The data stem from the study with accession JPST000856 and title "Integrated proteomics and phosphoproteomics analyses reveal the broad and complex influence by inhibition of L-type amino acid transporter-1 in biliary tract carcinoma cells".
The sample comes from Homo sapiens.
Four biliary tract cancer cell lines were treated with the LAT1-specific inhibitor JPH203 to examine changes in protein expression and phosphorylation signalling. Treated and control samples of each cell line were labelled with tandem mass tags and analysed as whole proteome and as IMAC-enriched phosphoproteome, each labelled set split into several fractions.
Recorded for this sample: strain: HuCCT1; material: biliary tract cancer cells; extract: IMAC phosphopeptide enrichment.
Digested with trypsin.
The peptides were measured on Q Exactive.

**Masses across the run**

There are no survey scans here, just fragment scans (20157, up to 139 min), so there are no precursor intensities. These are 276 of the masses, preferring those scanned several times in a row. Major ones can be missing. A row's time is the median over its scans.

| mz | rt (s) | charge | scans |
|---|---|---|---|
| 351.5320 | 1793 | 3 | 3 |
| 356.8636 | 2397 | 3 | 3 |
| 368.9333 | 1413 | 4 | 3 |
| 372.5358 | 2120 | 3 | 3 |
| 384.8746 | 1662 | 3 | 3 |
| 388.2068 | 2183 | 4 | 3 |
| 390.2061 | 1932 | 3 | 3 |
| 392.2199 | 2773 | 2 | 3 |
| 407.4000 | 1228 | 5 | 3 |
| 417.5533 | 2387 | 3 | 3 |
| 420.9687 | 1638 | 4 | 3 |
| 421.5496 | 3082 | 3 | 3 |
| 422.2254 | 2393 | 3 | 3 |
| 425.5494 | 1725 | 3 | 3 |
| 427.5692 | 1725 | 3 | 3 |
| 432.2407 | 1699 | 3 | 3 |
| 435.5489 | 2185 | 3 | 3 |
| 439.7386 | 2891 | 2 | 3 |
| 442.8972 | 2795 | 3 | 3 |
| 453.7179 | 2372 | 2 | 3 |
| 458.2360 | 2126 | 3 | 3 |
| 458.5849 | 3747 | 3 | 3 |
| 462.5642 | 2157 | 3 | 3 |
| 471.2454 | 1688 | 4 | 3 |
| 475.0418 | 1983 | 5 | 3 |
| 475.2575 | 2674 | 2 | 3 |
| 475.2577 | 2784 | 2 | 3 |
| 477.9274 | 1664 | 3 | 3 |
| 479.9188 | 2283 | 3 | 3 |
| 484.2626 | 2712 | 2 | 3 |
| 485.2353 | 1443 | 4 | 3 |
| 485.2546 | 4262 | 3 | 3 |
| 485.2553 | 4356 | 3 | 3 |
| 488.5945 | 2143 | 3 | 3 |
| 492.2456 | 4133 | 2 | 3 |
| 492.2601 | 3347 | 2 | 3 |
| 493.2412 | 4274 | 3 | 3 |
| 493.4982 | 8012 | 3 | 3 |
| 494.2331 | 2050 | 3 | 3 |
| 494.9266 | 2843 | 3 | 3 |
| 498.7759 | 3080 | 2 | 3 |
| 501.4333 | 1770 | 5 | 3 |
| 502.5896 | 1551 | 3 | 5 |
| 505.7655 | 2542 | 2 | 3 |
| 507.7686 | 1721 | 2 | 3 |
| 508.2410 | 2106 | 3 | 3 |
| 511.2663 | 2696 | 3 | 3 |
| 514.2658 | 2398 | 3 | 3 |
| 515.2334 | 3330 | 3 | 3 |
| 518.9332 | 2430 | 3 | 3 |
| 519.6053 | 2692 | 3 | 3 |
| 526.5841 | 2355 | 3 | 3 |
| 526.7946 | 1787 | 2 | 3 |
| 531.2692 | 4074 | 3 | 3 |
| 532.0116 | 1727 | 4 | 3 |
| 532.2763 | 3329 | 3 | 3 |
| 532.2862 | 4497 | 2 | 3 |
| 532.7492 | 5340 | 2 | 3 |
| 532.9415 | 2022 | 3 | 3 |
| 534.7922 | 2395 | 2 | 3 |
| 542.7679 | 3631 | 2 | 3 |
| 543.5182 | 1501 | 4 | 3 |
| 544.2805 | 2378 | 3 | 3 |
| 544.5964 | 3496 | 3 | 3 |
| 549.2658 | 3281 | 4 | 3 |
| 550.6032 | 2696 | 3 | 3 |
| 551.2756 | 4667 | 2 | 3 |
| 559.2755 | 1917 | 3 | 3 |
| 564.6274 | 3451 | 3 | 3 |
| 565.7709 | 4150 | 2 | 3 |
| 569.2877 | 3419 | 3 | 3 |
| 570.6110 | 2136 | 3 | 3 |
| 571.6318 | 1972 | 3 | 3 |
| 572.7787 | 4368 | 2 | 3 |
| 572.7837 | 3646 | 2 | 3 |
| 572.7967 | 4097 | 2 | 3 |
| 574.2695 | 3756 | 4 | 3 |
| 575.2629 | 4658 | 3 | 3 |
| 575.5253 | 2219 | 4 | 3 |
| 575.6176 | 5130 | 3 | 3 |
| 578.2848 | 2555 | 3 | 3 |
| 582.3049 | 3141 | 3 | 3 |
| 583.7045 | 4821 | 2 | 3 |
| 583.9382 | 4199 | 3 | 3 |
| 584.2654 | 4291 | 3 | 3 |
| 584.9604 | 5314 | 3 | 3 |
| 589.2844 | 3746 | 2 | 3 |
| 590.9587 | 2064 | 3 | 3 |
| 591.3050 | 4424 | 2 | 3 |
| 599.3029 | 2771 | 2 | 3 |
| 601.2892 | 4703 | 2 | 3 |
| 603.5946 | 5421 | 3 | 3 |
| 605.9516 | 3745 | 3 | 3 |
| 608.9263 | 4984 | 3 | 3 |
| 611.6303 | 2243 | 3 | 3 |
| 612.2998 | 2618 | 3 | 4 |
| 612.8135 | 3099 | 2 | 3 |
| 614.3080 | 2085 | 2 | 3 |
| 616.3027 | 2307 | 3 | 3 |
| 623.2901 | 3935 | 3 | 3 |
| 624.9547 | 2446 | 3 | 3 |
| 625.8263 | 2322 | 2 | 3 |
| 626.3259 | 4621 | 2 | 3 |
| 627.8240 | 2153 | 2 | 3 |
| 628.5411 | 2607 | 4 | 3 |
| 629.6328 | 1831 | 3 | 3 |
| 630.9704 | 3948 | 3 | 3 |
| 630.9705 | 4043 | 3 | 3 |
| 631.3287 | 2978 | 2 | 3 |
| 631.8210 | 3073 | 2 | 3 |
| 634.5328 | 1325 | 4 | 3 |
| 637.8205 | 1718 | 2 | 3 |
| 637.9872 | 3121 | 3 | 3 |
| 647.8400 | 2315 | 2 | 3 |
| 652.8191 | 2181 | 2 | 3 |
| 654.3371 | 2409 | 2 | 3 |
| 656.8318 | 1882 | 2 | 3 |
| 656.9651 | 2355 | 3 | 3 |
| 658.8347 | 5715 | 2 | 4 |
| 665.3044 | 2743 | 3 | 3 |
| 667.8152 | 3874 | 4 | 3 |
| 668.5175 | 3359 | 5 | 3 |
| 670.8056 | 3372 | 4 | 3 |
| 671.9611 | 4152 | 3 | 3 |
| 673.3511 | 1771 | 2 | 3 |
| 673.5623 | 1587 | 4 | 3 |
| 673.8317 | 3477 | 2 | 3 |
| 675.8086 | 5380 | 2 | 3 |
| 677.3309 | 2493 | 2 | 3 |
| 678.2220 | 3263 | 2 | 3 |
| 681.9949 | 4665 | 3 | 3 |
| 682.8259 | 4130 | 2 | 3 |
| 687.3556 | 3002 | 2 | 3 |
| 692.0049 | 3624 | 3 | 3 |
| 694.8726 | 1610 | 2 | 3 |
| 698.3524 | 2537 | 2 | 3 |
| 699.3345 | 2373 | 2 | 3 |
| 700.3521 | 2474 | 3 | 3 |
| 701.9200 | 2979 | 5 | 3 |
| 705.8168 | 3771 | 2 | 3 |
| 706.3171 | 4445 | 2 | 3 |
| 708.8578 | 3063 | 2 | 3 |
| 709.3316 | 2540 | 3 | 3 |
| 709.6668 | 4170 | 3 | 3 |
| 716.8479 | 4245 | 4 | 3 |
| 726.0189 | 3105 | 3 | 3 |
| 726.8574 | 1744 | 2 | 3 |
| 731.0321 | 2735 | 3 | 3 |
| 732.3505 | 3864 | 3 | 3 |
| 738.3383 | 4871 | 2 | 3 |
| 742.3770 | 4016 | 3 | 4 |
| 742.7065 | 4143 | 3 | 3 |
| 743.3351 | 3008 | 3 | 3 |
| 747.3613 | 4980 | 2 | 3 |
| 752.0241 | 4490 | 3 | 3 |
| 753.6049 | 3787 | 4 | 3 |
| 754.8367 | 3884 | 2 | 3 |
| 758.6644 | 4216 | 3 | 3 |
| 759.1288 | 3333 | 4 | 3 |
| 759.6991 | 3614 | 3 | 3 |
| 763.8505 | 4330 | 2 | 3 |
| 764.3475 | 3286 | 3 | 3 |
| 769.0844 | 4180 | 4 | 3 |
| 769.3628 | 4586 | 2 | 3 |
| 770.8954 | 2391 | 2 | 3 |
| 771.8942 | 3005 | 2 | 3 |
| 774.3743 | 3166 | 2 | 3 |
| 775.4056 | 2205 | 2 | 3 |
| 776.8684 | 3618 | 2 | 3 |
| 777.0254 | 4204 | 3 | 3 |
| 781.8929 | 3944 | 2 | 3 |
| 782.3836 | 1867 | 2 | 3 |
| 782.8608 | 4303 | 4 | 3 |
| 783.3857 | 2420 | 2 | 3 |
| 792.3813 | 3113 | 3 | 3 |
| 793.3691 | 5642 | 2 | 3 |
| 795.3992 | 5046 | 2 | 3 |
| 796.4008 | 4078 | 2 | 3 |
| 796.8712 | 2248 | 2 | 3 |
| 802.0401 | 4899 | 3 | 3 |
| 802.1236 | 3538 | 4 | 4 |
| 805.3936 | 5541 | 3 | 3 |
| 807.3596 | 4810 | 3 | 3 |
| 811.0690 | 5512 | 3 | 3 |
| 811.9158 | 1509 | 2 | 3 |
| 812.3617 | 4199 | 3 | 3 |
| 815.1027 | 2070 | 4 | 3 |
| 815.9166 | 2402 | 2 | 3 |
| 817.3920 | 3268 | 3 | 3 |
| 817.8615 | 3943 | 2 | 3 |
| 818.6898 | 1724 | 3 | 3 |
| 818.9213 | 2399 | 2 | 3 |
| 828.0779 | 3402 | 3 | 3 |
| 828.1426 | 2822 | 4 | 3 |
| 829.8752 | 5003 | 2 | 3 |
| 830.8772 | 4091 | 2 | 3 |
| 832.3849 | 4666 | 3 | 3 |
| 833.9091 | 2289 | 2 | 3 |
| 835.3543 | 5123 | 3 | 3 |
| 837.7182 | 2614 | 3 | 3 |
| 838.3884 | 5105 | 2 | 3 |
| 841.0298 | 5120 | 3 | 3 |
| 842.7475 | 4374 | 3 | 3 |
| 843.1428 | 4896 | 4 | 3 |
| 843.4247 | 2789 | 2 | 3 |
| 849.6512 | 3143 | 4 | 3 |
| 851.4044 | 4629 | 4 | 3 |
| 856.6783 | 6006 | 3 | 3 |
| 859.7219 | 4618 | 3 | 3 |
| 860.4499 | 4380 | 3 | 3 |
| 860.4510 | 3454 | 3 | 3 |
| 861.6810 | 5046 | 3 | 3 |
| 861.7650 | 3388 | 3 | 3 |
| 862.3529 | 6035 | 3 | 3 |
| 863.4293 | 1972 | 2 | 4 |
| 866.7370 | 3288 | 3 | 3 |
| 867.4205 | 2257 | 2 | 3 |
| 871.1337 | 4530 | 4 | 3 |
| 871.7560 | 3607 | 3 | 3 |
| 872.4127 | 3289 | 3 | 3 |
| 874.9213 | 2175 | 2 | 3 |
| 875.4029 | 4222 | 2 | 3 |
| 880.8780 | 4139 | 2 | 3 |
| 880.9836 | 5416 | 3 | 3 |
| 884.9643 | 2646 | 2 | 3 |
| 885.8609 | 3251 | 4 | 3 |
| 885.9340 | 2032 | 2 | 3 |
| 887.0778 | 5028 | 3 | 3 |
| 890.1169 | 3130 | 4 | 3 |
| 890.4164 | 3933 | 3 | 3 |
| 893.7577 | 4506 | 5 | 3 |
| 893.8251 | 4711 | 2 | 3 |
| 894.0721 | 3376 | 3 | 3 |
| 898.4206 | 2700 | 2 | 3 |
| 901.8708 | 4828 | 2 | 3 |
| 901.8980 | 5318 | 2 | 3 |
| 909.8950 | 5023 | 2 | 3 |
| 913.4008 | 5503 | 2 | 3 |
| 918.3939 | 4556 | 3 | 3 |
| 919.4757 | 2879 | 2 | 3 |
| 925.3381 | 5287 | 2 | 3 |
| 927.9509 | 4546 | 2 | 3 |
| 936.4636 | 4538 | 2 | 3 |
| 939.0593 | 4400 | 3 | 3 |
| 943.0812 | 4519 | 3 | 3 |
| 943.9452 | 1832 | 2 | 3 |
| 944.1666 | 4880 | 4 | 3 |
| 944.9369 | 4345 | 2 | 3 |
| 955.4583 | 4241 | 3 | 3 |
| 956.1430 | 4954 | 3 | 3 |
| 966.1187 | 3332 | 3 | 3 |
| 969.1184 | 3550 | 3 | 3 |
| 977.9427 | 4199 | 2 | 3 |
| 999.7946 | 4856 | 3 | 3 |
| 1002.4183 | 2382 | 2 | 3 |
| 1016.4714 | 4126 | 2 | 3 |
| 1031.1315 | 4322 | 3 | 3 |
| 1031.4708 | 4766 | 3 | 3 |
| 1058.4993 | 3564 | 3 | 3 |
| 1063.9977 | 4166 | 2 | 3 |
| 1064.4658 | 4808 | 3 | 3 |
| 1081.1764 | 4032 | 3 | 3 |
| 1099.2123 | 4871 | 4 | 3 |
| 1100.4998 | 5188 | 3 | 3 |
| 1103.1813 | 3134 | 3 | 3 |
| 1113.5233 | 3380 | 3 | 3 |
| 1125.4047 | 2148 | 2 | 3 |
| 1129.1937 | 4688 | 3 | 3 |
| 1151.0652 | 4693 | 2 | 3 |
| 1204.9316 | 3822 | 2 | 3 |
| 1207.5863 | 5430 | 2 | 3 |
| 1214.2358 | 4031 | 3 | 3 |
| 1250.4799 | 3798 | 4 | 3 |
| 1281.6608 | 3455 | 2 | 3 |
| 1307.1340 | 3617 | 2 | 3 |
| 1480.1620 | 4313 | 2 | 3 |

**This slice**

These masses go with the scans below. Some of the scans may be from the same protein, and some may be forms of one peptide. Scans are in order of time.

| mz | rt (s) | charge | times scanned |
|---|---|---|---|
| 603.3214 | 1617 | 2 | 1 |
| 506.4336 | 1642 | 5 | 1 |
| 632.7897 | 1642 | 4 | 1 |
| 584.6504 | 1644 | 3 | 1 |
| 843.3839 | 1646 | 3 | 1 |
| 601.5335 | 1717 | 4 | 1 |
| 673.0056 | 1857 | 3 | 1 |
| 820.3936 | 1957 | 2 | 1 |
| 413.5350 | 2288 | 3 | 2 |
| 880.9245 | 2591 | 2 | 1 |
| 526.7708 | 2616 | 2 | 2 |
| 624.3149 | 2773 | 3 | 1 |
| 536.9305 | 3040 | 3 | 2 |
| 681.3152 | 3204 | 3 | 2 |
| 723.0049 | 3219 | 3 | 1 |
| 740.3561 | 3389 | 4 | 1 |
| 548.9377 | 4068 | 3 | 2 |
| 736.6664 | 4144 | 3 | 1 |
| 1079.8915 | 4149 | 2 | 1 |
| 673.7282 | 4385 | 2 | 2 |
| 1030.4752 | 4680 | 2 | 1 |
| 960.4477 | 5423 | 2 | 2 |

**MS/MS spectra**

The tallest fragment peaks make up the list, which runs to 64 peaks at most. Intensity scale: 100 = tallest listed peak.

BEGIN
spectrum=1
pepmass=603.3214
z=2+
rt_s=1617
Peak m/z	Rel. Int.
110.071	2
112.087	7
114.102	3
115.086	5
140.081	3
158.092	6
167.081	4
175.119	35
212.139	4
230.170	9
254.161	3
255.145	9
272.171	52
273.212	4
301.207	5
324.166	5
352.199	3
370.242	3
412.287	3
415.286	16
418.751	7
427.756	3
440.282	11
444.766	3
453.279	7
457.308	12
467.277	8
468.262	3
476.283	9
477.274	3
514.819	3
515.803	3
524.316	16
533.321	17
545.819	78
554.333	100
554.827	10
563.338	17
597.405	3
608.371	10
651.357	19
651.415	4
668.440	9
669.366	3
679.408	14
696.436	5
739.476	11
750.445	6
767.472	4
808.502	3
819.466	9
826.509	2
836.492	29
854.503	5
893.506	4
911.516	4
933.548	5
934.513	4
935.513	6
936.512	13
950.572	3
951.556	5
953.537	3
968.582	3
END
Assignment: (tmt)-ARPAAAS(ph)PR
Posterior probability: 0.99
Also possible: nothing close
Protein: LEM domain-containing protein 2 (LEMD2, Q8NC56)
Matched peaks: 175.119 [y1], 272.171 [y2], 301.207 [b1], 457.308 [b2], 696.436 [b5], 767.472 [b6], 158.092 [y1-NH3], 254.161 [y2-H2O], 255.145 [y2-NH3], 651.357 [y7-H3PO4], 440.282 [b2-NH3], 608.371 [b4-NH3], 679.408 [b5-NH3], 750.445 [b6-NH3], 836.492 [b7-H3PO4], 418.751 [b7-H3PO4^2], 933.548 [b8-H3PO4], 467.277 [b8-H3PO4^2], 273.212 [a1], 668.440 [a5], 739.476 [a6], 554.333 [precursor-H3PO4^2], 112.087 [imm R-NH3], 230.170 [cleaved tag]

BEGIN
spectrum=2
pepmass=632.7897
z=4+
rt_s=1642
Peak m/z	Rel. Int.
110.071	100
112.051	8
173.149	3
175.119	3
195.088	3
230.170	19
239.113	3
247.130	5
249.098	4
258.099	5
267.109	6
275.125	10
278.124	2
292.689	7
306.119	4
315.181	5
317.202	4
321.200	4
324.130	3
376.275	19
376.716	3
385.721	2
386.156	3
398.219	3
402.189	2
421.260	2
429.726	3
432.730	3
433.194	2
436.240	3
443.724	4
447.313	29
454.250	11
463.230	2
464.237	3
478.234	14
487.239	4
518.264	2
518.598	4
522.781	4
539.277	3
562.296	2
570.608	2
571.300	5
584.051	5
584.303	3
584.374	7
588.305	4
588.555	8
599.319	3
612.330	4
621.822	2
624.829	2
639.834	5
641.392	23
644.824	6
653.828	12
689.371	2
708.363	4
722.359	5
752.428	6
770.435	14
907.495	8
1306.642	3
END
Assignment: (tmt)-SS(ph)SRPC(cam)S(ph)PVHHHEGHAK(tmt)
Posterior probability: 0.50
Also possible: (tmt)-SSS(ph)RPC(cam)S(ph)PVHHHEGHAK(tmt), probability 0.45
The fragments leave the site open.
Protein: Ubiquitin carboxyl-terminal hydrolase 20 (USP20, Q9Y2K6)
Matched peaks, assuming the first: 376.275 [y1], 447.313 [y2], 584.374 [y3], 292.689 [y3^2], 641.392 [y4], 321.200 [y4^2], 770.435 [y5], 385.721 [y5^2], 907.495 [y6], 454.250 [y6^2], 522.781 [y7^2], 689.371 [y10^2], 317.202 [b1], 752.428 [y5-H2O], 376.716 [y5-H2O^2], 315.181 [b4-H3PO4^2], 443.724 [b6-H3PO4^2], 195.088 [int GH], 239.113 [int HE-CO], 247.130 [int HH-CO], 249.098 [int HE-H2O], 267.109 [int HE], 275.125 [int HH], 306.119 [int HEG-H2O], 324.130 [int HEG], 110.071 [imm H], 230.170 [cleaved tag]

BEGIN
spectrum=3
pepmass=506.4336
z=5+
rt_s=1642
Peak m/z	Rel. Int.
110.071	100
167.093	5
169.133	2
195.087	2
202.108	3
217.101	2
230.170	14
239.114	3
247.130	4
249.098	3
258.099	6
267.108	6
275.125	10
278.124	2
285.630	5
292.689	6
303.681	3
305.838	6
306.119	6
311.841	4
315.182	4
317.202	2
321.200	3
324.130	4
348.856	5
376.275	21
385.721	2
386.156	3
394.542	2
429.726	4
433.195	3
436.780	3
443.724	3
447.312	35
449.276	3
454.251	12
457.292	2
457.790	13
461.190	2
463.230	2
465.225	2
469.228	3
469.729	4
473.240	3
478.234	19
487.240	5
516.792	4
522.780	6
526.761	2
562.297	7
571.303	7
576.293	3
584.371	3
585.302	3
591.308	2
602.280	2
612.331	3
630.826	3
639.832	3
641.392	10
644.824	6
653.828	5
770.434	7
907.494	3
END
Assignment: (tmt)-SS(ph)SRPC(cam)S(ph)PVHHHEGHAK(tmt)
Posterior probability: 0.50
Also possible: (tmt)-SSS(ph)RPC(cam)S(ph)PVHHHEGHAK(tmt), probability 0.45
The fragments leave the site open.
Protein: Ubiquitin carboxyl-terminal hydrolase 20 (USP20, Q9Y2K6)
Matched peaks, assuming the first: 376.275 [y1], 447.312 [y2], 584.371 [y3], 292.689 [y3^2], 641.392 [y4], 321.200 [y4^2], 770.434 [y5], 385.721 [y5^2], 907.494 [y6], 454.251 [y6^2], 522.780 [y7^2], 348.856 [y7^3], 591.308 [y8^2], 394.542 [y8^3], 317.202 [b1], 315.182 [b4-H3PO4^2], 443.724 [b6-H3PO4^2], 167.093 [int GH-CO], 195.087 [int GH], 239.114 [int HE-CO], 247.130 [int HH-CO], 249.098 [int HE-H2O], 267.108 [int HE], 275.125 [int HH], 306.119 [int HEG-H2O], 324.130 [int HEG], 461.190 [int HHEG], 110.071 [imm H], 230.170 [cleaved tag]

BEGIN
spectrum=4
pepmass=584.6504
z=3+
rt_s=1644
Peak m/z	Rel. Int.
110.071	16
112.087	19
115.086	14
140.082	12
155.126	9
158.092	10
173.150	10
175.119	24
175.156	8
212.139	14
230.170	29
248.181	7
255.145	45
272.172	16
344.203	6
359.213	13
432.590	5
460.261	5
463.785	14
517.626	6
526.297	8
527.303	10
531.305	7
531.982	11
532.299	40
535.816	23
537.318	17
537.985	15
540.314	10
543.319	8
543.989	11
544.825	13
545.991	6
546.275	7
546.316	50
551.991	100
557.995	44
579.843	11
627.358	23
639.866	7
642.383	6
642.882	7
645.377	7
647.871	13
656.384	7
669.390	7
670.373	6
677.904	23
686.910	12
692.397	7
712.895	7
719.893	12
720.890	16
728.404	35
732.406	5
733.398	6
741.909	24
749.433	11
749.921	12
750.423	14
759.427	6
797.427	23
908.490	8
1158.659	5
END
Assignment: unknown

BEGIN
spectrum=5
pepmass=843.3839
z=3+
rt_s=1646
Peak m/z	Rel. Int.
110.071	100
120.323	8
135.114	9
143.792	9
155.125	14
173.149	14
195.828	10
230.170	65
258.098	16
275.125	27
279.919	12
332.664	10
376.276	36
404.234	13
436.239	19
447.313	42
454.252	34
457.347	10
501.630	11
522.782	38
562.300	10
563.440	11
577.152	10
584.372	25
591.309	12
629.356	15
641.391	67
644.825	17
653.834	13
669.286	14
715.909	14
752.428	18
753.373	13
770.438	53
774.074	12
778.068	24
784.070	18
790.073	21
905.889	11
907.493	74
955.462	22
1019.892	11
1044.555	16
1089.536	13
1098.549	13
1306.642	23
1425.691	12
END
Assignment: (tmt)-SSS(ph)RPC(cam)S(ph)PVHHHEGHAK(tmt)
Posterior probability: 0.80
Also possible: (tmt)-SS(ph)SRPC(cam)S(ph)PVHHHEGHAK(tmt), probability 0.10; (tmt)-S(ph)SSRPC(cam)S(ph)PVHHHEGHAK(tmt), probability 0.05
The fragments leave the site open.
Protein: Ubiquitin carboxyl-terminal hydrolase 20 (USP20, Q9Y2K6)
Matched peaks, assuming the first: 376.276 [y1], 447.313 [y2], 584.372 [y3], 641.391 [y4], 770.438 [y5], 907.493 [y6], 454.252 [y6^2], 1044.555 [y7], 522.782 [y7^2], 591.309 [y8^2], 404.234 [b2], 752.428 [y5-H2O], 629.356 [b4-H3PO4], 275.125 [int HH], 110.071 [imm H], 230.170 [cleaved tag]

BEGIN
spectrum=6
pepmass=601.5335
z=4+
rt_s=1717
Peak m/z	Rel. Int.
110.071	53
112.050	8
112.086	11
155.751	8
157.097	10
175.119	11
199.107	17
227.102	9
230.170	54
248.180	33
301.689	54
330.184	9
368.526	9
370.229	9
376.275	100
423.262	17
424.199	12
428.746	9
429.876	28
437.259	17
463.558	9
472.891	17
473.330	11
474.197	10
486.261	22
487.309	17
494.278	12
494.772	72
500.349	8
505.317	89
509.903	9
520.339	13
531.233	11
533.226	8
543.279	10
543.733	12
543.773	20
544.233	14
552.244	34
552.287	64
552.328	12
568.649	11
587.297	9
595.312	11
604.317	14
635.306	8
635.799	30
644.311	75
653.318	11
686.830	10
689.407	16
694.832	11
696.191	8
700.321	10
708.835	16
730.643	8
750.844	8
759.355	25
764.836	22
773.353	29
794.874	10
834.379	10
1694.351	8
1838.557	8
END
Assignment: (tmt)-RRGHHDDS(ph)DEEASPEK(tmt)
Posterior probability: 0.99
Also possible: nothing close
Protein: Centrosome-associated protein 350 (CEP350, Q5VT06)
Matched peaks: 376.275 [y1], 505.317 [y2], 301.689 [y3^2], 689.407 [y4], 437.259 [b5^2], 494.772 [b6^2], 330.184 [b6^3], 552.287 [b7^2], 368.526 [b7^3], 487.309 [y2-H2O], 428.746 [b5-NH3^2], 486.261 [b6-NH3^2], 543.279 [b7-H2O^2], 543.773 [b7-NH3^2], 644.311 [b9-H3PO4^2], 708.835 [b10-H3PO4^2], 773.353 [b11-H3PO4^2], 199.107 [int PE-CO], 227.102 [int PE], 110.071 [imm H], 112.086 [imm R-NH3], 230.170 [cleaved tag]

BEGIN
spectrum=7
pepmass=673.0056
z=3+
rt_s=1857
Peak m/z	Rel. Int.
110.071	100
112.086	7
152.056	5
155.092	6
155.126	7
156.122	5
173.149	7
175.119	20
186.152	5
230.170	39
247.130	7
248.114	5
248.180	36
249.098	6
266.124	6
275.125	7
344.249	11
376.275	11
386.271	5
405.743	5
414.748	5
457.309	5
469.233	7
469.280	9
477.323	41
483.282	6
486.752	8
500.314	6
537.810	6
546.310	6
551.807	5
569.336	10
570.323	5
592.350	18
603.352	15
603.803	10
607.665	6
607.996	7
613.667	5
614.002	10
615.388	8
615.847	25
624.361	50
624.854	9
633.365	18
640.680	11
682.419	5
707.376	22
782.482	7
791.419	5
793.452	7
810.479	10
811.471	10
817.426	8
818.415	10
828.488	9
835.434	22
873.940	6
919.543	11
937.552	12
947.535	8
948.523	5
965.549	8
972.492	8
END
Assignment: (tmt)-RNS(ph)LQHHQDDTK(tmt)
Posterior probability: 0.99
Also possible: nothing close
Protein: Centrosomal protein of 128 kDa (CEP128, Q6ZU80)
Matched peaks: 376.275 [y1], 477.323 [y2], 592.350 [y3], 707.376 [y4], 835.434 [y5], 972.492 [y6], 486.752 [y6^2], 386.271 [b1], 500.314 [b2], 817.426 [y5-H2O], 818.415 [y5-NH3], 483.282 [b2-NH3], 569.336 [b3-H3PO4], 682.419 [b4-H3PO4], 810.479 [b5-H3PO4], 405.743 [b5-H3PO4^2], 947.535 [b6-H3PO4], 110.071 [imm H], 112.086 [imm R-NH3], 230.170 [cleaved tag]

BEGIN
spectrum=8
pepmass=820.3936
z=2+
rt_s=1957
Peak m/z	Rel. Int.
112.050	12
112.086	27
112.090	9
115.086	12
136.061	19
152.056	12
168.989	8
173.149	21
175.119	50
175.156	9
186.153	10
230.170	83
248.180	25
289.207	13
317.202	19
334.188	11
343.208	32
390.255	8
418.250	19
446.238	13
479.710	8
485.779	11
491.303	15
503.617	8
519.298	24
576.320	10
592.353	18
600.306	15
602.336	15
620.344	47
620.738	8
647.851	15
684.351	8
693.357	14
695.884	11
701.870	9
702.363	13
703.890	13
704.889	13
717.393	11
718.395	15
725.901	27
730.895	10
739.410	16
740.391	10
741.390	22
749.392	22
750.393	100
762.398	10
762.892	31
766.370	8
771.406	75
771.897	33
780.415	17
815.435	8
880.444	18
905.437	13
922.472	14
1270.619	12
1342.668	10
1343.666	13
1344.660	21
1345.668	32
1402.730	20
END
Assignment: (tmt)-STTTPPRC(cam)S(ph)PAR
Posterior probability: 0.99
Also possible: nothing close
Protein: Helicase SRCAP (SRCAP, Q6ZRS2)
Matched peaks: 175.119 [y1], 343.208 [y3], 317.202 [b1], 418.250 [b2], 519.298 [b3], 620.344 [b4], 717.393 [b5], 485.779 [b7^2], 922.472 [y8-H3PO4], 602.336 [b4-H2O], 600.306 [b9-H3PO4^2], 684.351 [b11-H3PO4^2], 289.207 [a1], 390.255 [a2], 491.303 [a3], 592.353 [a4], 771.406 [precursor-H3PO4^2], 112.086 [imm R-NH3], 230.170 [cleaved tag]

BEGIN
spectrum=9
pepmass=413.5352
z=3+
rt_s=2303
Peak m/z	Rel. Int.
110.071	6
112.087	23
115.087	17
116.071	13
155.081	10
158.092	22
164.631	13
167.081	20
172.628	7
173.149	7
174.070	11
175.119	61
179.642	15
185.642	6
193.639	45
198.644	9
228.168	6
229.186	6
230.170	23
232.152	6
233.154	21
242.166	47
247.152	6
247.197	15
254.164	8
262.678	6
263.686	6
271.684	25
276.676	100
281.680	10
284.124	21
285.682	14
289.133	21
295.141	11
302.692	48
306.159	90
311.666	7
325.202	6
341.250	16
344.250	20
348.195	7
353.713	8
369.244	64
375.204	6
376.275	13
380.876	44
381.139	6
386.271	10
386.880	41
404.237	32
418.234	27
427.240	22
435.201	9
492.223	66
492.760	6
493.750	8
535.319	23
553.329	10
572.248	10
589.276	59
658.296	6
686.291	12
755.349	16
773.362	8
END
Assignment: (tmt)-RPS(ph)PGEMR
Posterior probability: 0.99
Also possible: nothing close
Protein: Phostensin (PPP1R18, Q6NYC8)
Matched peaks: 175.119 [y1], 306.159 [y2], 435.201 [y3], 492.223 [y4], 589.276 [y5], 295.141 [y5^2], 386.271 [b1], 193.639 [b1^2], 242.166 [b2^2], 158.092 [y1-NH3], 289.133 [y2-NH3], 572.248 [y5-NH3], 658.296 [y6-H3PO4], 755.349 [y7-H3PO4], 276.676 [b3-H3PO4^2], 325.202 [b4-H3PO4^2], 353.713 [b5-H3PO4^2], 418.234 [b6-H3PO4^2], 380.876 [precursor-H3PO4^3], 155.081 [int PG], 284.124 [int PGE], 112.087 [imm R-NH3], 230.170 [cleaved tag]

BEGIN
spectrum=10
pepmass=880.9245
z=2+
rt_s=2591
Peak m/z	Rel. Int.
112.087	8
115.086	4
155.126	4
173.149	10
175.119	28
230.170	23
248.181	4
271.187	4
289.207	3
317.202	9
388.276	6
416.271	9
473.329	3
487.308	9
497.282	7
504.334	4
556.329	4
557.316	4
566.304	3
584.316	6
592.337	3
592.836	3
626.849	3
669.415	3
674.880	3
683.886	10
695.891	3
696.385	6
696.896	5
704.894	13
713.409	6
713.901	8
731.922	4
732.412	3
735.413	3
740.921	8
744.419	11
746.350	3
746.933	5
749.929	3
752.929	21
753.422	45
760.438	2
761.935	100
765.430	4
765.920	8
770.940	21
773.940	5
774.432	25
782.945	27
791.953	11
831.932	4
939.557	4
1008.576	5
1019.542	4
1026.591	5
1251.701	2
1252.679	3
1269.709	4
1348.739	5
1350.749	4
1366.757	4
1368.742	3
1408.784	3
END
Assignment: (tmt)-SVAS(ph)LNRS(ph)PERR
Posterior probability: 0.99
Also possible: nothing close
Protein: Tyrosine-protein phosphatase non-receptor type 13 (PTPN13, Q12923)
Matched peaks: 175.119 [y1], 557.316 [y4], 317.202 [b1], 416.271 [b2], 487.308 [b3], 556.329 [b4-H3PO4], 669.415 [b5-H3PO4], 939.557 [b7-H3PO4], 289.207 [a1], 388.276 [a2], 831.932 [precursor-H3PO4^2], 112.087 [imm R-NH3], 230.170 [cleaved tag]

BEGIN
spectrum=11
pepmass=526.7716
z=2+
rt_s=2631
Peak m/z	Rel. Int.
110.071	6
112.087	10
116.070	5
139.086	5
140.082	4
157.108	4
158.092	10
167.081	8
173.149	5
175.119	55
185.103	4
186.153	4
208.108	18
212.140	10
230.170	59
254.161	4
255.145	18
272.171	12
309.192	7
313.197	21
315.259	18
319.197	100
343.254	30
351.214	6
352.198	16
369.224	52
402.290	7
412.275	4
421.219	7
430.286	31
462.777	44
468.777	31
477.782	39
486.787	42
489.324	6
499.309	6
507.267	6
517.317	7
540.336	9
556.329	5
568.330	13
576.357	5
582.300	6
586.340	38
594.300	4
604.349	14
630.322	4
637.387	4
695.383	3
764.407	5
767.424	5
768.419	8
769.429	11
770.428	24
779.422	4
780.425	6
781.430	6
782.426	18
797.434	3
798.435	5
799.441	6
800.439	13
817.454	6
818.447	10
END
Assignment: (tmt)-LSSS(ph)PPR
Posterior probability: 0.95
Also possible: nothing close
Protein: Ubiquitin carboxyl-terminal hydrolase 20 (USP20, Q9Y2K6) (or a close relative)
Matched peaks: 175.119 [y1], 272.171 [y2], 369.224 [y3], 343.254 [b1], 430.286 [b2], 517.317 [b3], 157.108 [y1-H2O], 158.092 [y1-NH3], 254.161 [y2-H2O], 255.145 [y2-NH3], 351.214 [y3-H2O], 352.198 [y3-NH3], 412.275 [b2-H2O], 499.309 [b3-H2O], 586.340 [b4-H3PO4], 315.259 [a1], 402.290 [a2], 489.324 [a3], 477.782 [precursor-H3PO4^2], 112.087 [imm R-NH3], 230.170 [cleaved tag]

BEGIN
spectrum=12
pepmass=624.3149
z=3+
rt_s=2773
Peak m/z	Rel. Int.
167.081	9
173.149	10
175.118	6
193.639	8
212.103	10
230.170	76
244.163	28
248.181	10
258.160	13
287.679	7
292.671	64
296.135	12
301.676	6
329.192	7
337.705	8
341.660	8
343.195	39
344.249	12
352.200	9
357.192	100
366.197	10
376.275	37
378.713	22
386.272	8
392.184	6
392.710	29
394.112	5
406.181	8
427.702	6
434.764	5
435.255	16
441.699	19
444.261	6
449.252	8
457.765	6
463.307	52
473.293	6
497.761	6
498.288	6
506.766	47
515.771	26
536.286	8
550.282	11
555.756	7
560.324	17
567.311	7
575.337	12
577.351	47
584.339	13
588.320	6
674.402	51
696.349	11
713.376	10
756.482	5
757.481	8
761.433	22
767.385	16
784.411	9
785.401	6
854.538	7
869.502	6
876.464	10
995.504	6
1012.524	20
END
Assignment: (tmt)-RES(ph)EALDSPNSK(tmt)
Posterior probability: 0.99
Also possible: nothing close
Protein: Ataxin-1-like (ATXN1L, P0C7T5)
Matched peaks: 376.275 [y1], 463.307 [y2], 577.351 [y3], 674.402 [y4], 337.705 [y4^2], 761.433 [y5], 876.464 [y6], 386.272 [b1], 193.639 [b1^2], 258.160 [b2^2], 341.660 [b3^2], 406.181 [b4^2], 441.699 [b5^2], 555.756 [b7^2], 560.324 [y3-NH3], 329.192 [y4-NH3^2], 498.288 [b2-NH3], 584.339 [b3-H3PO4], 292.671 [b3-H3PO4^2], 713.376 [b4-H3PO4], 357.192 [b4-H3PO4^2], 784.411 [b5-H3PO4], 392.710 [b5-H3PO4^2], 449.252 [b6-H3PO4^2], 1012.524 [b7-H3PO4], 506.766 [b7-H3PO4^2], 550.282 [b8-H3PO4^2], 212.103 [int PN], 230.170 [cleaved tag]

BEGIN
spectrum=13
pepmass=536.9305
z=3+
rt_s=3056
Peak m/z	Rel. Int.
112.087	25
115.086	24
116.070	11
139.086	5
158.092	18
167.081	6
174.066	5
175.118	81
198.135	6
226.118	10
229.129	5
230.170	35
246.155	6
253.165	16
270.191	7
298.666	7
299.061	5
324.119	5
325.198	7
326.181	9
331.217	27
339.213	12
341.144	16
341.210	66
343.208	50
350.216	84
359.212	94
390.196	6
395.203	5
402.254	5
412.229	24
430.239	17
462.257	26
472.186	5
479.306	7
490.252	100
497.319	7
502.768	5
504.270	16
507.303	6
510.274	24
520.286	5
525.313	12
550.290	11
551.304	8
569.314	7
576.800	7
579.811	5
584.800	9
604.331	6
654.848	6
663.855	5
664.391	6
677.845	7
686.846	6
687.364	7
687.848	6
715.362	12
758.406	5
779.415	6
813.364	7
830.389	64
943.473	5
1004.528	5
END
Assignment: (tmt)-EMPQDLRS(ph)PAR
Posterior probability: 0.99
Also possible: nothing close
Protein: Small glutamine-rich tetratricopeptide repeat-containing protein alpha (SGTA, O43765)
Matched peaks: 175.118 [y1], 246.155 [y2], 343.208 [y3], 390.196 [y6^2], 359.212 [b1], 490.252 [b2], 715.362 [b4], 830.389 [b5], 943.473 [b6], 550.290 [b7^2], 158.092 [y1-NH3], 229.129 [y2-NH3], 325.198 [y3-H2O], 326.181 [y3-NH3], 412.229 [y4-H3PO4], 341.210 [y6-H3PO4^2], 576.800 [y10-H3PO4^2], 813.364 [b5-NH3], 584.800 [b8-H3PO4^2], 331.217 [a1], 462.257 [a2], 687.364 [a4], 504.270 [precursor-H3PO4^3], 226.118 [int PQ], 270.191 [int LR], 341.144 [int PQD], 472.186 [int MPQD], 112.087 [imm R-NH3], 230.170 [cleaved tag]

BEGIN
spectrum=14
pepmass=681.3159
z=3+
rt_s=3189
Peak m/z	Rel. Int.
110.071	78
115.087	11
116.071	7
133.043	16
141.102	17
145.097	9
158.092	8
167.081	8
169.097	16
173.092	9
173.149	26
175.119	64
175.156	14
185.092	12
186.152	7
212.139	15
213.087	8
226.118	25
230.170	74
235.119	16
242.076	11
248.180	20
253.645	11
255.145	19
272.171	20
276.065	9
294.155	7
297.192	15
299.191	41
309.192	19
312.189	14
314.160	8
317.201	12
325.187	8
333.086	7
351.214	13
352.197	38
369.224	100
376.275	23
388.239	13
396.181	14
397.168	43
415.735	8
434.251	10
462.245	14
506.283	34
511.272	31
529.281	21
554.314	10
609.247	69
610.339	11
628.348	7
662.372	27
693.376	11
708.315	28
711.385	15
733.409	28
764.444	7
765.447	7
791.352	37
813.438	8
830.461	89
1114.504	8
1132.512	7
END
Assignment: (tmt)-S(ph)PDVTAGC(cam)DPAGVHPPR
Posterior probability: 0.99
Also possible: nothing close
Protein: RNA cytosine C(5)-methyltransferase NSUN2 (NSUN2, Q08J23)
Matched peaks: 175.119 [y1], 272.171 [y2], 369.224 [y3], 506.283 [y4], 253.645 [y4^2], 662.372 [y6], 733.409 [y7], 830.461 [y8], 415.735 [y8^2], 397.168 [b1], 609.247 [b3], 708.315 [b4], 158.092 [y1-NH3], 255.145 [y2-NH3], 351.214 [y3-H2O], 352.197 [y3-NH3], 813.438 [y8-NH3], 511.272 [b3-H3PO4], 610.339 [b4-H3PO4], 711.385 [b5-H3PO4], 791.352 [b5-H2O], 1114.504 [b9-H3PO4], 141.102 [int PA-CO], 145.097 [int TA-CO], 169.097 [int PA], 173.092 [int TA], 185.092 [int PD-CO], 213.087 [int PD], 226.118 [int PAG], 235.119 [int HP], 276.065 [int C(cam)D], 294.155 [int GVH], 325.187 [int PAGV], 333.086 [int GC(cam)D], 462.245 [int PAGVH], 110.071 [imm H], 133.043 [imm C(cam)], 230.170 [cleaved tag]

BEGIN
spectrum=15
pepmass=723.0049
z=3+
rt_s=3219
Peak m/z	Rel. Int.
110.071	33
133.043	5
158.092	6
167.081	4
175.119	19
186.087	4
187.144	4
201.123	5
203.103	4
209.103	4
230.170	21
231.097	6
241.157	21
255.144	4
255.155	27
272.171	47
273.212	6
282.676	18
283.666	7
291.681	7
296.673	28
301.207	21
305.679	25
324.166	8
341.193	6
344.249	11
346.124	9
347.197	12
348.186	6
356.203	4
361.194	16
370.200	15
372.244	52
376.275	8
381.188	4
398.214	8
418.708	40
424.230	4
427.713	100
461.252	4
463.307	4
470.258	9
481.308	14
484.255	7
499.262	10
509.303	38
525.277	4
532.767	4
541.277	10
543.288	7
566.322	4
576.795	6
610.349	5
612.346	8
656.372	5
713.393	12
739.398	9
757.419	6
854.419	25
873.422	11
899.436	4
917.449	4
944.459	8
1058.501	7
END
Assignment: (tmt)-AAHTEDINAC(cam)TLTTS(ph)PR
Posterior probability: 0.95
Also possible: nothing close
Protein: RAF proto-oncogene serine/threonine-protein kinase (RAF1, P04049)
Matched peaks: 175.119 [y1], 272.171 [y2], 301.207 [b1], 372.244 [b2], 509.303 [b3], 255.155 [b3^2], 610.349 [b4], 305.679 [b4^2], 739.398 [b5], 370.200 [b5^2], 854.419 [b6], 427.713 [b6^2], 484.255 [b7^2], 541.277 [b8^2], 576.795 [b9^2], 158.092 [y1-NH3], 255.144 [y2-NH3], 341.193 [y3-H3PO4], 543.288 [y5-H3PO4], 656.372 [y6-H3PO4], 757.419 [y7-H3PO4], 917.449 [y8-H3PO4], 296.673 [b4-H2O^2], 361.194 [b5-H2O^2], 418.708 [b6-H2O^2], 532.767 [b8-NH3^2], 899.436 [b15-H3PO4^2], 273.212 [a1], 344.249 [a2], 481.308 [a3], 186.087 [int NA], 203.103 [int TT], 209.103 [int AH], 231.097 [int TE], 346.124 [int TED], 110.071 [imm H], 133.043 [imm C(cam)], 230.170 [cleaved tag]

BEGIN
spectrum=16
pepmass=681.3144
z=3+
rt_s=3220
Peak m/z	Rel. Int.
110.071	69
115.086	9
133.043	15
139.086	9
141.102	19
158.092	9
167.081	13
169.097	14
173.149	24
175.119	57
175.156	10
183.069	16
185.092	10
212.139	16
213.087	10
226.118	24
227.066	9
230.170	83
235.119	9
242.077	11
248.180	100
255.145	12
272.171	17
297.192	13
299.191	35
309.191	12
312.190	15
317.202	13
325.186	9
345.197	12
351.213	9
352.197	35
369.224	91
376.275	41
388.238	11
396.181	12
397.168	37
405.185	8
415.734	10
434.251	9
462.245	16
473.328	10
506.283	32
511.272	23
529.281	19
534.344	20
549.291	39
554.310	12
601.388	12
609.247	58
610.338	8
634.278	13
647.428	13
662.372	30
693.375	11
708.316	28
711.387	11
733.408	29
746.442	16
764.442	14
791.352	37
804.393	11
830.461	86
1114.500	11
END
The same precursor as scan 14. Recurring here: that scan's y1, y2, y3, y4, y6, y7, y8 and y8^2.
Assignment: (tmt)-S(ph)PDVTAGC(cam)DPAGVHPPR
Posterior probability: 0.99
Also possible: nothing close
Protein: RNA cytosine C(5)-methyltransferase NSUN2 (NSUN2, Q08J23)
Matched peaks: 175.119 [y1], 272.171 [y2], 369.224 [y3], 506.283 [y4], 662.372 [y6], 733.408 [y7], 830.461 [y8], 415.734 [y8^2], 397.168 [b1], 609.247 [b3], 708.316 [b4], 158.092 [y1-NH3], 255.145 [y2-NH3], 351.213 [y3-H2O], 352.197 [y3-NH3], 511.272 [b3-H3PO4], 610.338 [b4-H3PO4], 711.387 [b5-H3PO4], 791.352 [b5-H2O], 1114.500 [b9-H3PO4], 141.102 [int PA-CO], 169.097 [int PA], 185.092 [int PD-CO], 213.087 [int PD], 226.118 [int PAG], 235.119 [int HP], 325.186 [int PAGV], 462.245 [int PAGVH], 110.071 [imm H], 133.043 [imm C(cam)], 230.170 [cleaved tag]

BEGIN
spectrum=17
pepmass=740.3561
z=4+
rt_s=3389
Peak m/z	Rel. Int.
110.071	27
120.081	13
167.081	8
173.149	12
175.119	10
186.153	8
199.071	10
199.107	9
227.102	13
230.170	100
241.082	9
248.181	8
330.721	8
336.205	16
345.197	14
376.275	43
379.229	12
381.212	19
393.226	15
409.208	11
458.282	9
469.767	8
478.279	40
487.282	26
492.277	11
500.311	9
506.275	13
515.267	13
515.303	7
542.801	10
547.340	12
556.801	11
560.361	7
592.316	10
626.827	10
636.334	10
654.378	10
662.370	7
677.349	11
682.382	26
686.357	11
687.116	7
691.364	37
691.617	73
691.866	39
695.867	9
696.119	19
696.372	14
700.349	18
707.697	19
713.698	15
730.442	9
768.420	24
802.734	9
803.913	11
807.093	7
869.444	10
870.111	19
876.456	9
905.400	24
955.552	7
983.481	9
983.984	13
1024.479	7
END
Assignment: (tmt)-DGLRNPETASEPLS(ph)EPES(ph)QRK(tmt)
Posterior probability: 0.60
Also possible: (tmt)-DGLRNPETAS(ph)EPLSEPES(ph)QRK(tmt), probability 0.30
The fragments leave the site open.
Protein: Mitoguardin 2 (MIGA2, Q7L4E1)
Matched peaks, assuming the first: 376.275 [y1], 330.721 [y3^2], 345.197 [b1], 515.303 [b3], 336.205 [b4^2], 393.226 [b5^2], 506.275 [b7^2], 556.801 [b8^2], 592.316 [b9^2], 700.349 [b11^2], 955.552 [y6-H3PO4], 478.279 [y6-H3PO4^2], 542.801 [y7-H3PO4^2], 654.378 [b4-NH3], 768.420 [b5-NH3], 626.827 [b10-H2O^2], 230.170 [cleaved tag]

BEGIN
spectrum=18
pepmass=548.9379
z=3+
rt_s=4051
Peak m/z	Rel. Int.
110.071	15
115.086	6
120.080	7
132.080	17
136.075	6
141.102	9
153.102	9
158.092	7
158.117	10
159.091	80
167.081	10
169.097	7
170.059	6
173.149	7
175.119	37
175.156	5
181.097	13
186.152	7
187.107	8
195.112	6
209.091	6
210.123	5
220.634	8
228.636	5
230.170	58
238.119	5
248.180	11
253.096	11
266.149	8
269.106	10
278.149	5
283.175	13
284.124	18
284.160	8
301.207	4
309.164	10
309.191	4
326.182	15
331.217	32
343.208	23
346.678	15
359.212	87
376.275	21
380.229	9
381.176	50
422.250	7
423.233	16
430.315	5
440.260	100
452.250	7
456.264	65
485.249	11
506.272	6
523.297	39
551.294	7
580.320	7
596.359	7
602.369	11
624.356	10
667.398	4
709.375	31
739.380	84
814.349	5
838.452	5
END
Assignment: (tmt)-EPPADVWT(ph)PPAR
Posterior probability: 0.99
Also possible: nothing close
Protein: E3 ubiquitin/ISG15 ligase TRIM25 (TRIM25, Q14258)
Matched peaks: 175.119 [y1], 343.208 [y3], 440.260 [y4], 220.634 [y4^2], 359.212 [b1], 456.264 [b2], 624.356 [b4], 739.380 [b5], 838.452 [b6], 158.092 [y1-NH3], 326.182 [y3-NH3], 422.250 [y4-H2O], 423.233 [y4-NH3], 523.297 [y5-H3PO4], 709.375 [y6-H3PO4], 331.217 [a1], 596.359 [a4], 141.102 [int PA-CO], 169.097 [int PA], 195.112 [int PP], 266.149 [int PPA], 284.124 [int PAD], 381.176 [int PPAD], 159.091 [imm W], 230.170 [cleaved tag]

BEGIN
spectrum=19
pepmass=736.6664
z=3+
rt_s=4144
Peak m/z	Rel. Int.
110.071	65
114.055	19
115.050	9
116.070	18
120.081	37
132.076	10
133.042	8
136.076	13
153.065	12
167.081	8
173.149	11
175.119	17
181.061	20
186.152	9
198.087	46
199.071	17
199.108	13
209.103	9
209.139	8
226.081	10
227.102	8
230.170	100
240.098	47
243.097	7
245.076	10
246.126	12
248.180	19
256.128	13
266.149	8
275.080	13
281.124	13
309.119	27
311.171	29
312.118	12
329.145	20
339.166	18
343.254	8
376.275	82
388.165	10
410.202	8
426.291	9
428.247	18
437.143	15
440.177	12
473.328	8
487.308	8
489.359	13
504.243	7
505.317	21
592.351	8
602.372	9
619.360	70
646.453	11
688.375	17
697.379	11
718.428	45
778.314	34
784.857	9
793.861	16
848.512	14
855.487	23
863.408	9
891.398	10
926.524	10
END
Assignment: (ac)-AES(ph)QLNC(cam)LDEAHVNEK(tmt)
Posterior probability: 0.99
Also possible: nothing close
Protein: Protein FAM83F (FAM83F, Q8NEG4)
Matched peaks: 376.275 [y1], 505.317 [y2], 619.360 [y3], 718.428 [y4], 855.487 [y5], 428.247 [y5^2], 926.524 [y6], 114.055 [b1], 243.097 [b2], 487.308 [y2-H2O], 312.118 [b3-H3PO4], 440.177 [b4-H3PO4], 388.165 [int LNC(cam)], 110.071 [imm H], 133.042 [imm C(cam)], 230.170 [cleaved tag]

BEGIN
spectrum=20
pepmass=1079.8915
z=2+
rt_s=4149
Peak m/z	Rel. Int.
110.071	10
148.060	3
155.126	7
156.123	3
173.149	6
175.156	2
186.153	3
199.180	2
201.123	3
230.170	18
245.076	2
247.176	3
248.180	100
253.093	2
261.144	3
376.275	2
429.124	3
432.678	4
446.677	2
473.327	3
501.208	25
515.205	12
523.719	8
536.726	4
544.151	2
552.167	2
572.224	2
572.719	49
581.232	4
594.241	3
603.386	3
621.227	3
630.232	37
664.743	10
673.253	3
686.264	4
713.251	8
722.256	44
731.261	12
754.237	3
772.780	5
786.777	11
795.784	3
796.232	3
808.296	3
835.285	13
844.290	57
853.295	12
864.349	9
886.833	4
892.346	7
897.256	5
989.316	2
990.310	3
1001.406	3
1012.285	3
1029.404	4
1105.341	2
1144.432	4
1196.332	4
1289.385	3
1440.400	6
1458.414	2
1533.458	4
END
Assignment: not identified

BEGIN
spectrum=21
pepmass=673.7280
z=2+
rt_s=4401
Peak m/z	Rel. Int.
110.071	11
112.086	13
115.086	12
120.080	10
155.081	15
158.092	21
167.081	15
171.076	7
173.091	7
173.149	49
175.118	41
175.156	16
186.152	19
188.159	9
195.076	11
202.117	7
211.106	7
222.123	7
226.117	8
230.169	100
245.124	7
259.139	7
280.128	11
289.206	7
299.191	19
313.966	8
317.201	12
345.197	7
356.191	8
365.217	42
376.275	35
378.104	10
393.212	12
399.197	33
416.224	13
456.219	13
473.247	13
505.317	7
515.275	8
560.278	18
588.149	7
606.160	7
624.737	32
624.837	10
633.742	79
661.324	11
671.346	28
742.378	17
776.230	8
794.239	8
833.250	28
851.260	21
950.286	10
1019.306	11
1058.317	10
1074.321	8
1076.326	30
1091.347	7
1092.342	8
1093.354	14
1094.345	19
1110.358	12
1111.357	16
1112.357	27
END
Assignment: no reliable match

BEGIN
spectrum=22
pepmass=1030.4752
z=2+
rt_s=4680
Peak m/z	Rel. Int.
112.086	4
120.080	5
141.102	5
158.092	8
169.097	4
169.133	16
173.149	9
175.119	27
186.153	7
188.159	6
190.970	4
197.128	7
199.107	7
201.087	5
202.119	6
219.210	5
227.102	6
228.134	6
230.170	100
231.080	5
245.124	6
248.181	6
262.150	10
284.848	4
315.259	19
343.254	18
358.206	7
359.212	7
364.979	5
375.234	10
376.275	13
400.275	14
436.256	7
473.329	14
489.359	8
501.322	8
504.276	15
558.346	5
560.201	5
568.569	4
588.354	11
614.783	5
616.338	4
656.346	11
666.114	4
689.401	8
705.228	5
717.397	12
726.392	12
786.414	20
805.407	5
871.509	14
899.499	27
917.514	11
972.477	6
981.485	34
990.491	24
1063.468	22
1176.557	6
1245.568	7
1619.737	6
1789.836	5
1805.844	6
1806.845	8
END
Assignment: (tmt)-LGTSES(ph)LPC(cam)TAEELSR at M+1
Posterior probability: 0.70
Also possible: (tmt)-LGTSESLPC(cam)T(ph)AEELSR at M+1, probability 0.30
The fragments leave the site open.
Protein: Serine/threonine-protein kinase D2 (PRKD2, Q9BZL6)
Matched peaks, assuming the first: 175.119 [y1], 262.150 [y2], 375.234 [y3], 504.276 [y4], 805.407 [y7], 343.254 [b1], 400.275 [b2], 501.322 [b3], 588.354 [b4], 717.397 [b5], 158.092 [y1-NH3], 245.124 [y2-NH3], 358.206 [y3-NH3], 786.414 [b6-H3PO4], 899.499 [b7-H3PO4], 315.259 [a1], 473.329 [a3], 689.401 [a5], 112.086 [imm R-NH3], 230.170 [cleaved tag]

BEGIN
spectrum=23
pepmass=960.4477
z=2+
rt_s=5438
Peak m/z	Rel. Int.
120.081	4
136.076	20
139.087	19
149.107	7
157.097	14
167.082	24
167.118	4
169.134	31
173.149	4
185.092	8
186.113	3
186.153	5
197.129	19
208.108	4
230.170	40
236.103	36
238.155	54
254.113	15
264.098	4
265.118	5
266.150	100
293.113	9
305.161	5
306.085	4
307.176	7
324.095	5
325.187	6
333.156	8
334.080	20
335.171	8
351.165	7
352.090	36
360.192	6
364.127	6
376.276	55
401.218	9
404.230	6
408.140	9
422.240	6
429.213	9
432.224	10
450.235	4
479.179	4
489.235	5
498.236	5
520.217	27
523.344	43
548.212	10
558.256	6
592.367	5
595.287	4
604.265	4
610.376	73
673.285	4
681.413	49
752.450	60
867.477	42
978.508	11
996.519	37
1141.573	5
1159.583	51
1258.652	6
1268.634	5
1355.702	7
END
Assignment: not identified

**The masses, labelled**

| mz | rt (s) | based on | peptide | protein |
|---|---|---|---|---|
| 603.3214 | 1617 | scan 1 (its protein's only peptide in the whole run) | (tmt)-ARPAAAS(ph)PR | LEMD2 (rests on one peptide) |
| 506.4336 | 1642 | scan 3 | (tmt)-SS(ph)SRPC(cam)S(ph)PVHHHEGHAK(tmt) (site uncertain) | USP20 |
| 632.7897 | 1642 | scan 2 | (tmt)-SS(ph)SRPC(cam)S(ph)PVHHHEGHAK(tmt) (site uncertain) | USP20 |
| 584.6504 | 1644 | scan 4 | no label | - |
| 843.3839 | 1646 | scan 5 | (tmt)-SSS(ph)RPC(cam)S(ph)PVHHHEGHAK(tmt) (site uncertain) | USP20 |
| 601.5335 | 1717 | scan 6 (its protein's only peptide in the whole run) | (tmt)-RRGHHDDS(ph)DEEASPEK(tmt) | CEP350 (rests on one peptide) |
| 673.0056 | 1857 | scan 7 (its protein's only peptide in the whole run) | (tmt)-RNS(ph)LQHHQDDTK(tmt) | CEP128 (rests on one peptide) |
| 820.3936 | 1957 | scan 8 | (tmt)-STTTPPRC(cam)S(ph)PAR | SRCAP |
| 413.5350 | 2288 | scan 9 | (tmt)-RPS(ph)PGEMR | PPP1R18 |
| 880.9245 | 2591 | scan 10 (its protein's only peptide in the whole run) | (tmt)-SVAS(ph)LNRS(ph)PERR | PTPN13 (rests on one peptide) |
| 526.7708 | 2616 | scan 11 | (tmt)-LSSS(ph)PPR | USP20 (or a close relative) |
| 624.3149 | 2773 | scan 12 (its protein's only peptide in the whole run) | (tmt)-RES(ph)EALDSPNSK(tmt) | ATXN1L (rests on one peptide) |
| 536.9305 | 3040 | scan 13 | (tmt)-EMPQDLRS(ph)PAR | SGTA |
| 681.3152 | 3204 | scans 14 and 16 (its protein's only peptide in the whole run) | (tmt)-S(ph)PDVTAGC(cam)DPAGVHPPR | NSUN2 (rests on one peptide) |
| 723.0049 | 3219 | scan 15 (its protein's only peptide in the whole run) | (tmt)-AAHTEDINAC(cam)TLTTS(ph)PR | RAF1 (rests on one peptide) |
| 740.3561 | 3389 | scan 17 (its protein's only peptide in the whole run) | (tmt)-DGLRNPETASEPLS(ph)EPES(ph)QRK(tmt) (site uncertain) | MIGA2 (rests on one peptide) |
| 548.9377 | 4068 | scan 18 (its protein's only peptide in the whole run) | (tmt)-EPPADVWT(ph)PPAR | TRIM25 (rests on one peptide) |
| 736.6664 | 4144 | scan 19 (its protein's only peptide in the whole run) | (ac)-AES(ph)QLNC(cam)LDEAHVNEK(tmt) | FAM83F (rests on one peptide) |
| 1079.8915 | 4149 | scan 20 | no label | - |
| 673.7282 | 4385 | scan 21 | no label | - |
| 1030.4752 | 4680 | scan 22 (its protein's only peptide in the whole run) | (tmt)-LGTSES(ph)LPC(cam)TAEELSR at M+1 (site uncertain) | PRKD2 (rests on one peptide) |
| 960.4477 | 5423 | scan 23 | no label | - |

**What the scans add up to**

- Scans 2, 3, 5 and 11: 2 peptides of Ubiquitin carboxyl-terminal hydrolase 20 (USP20, Q9Y2K6). These scans cover residues 388-411 of its 914 residues. 1 of the peptides could also come from a close relative.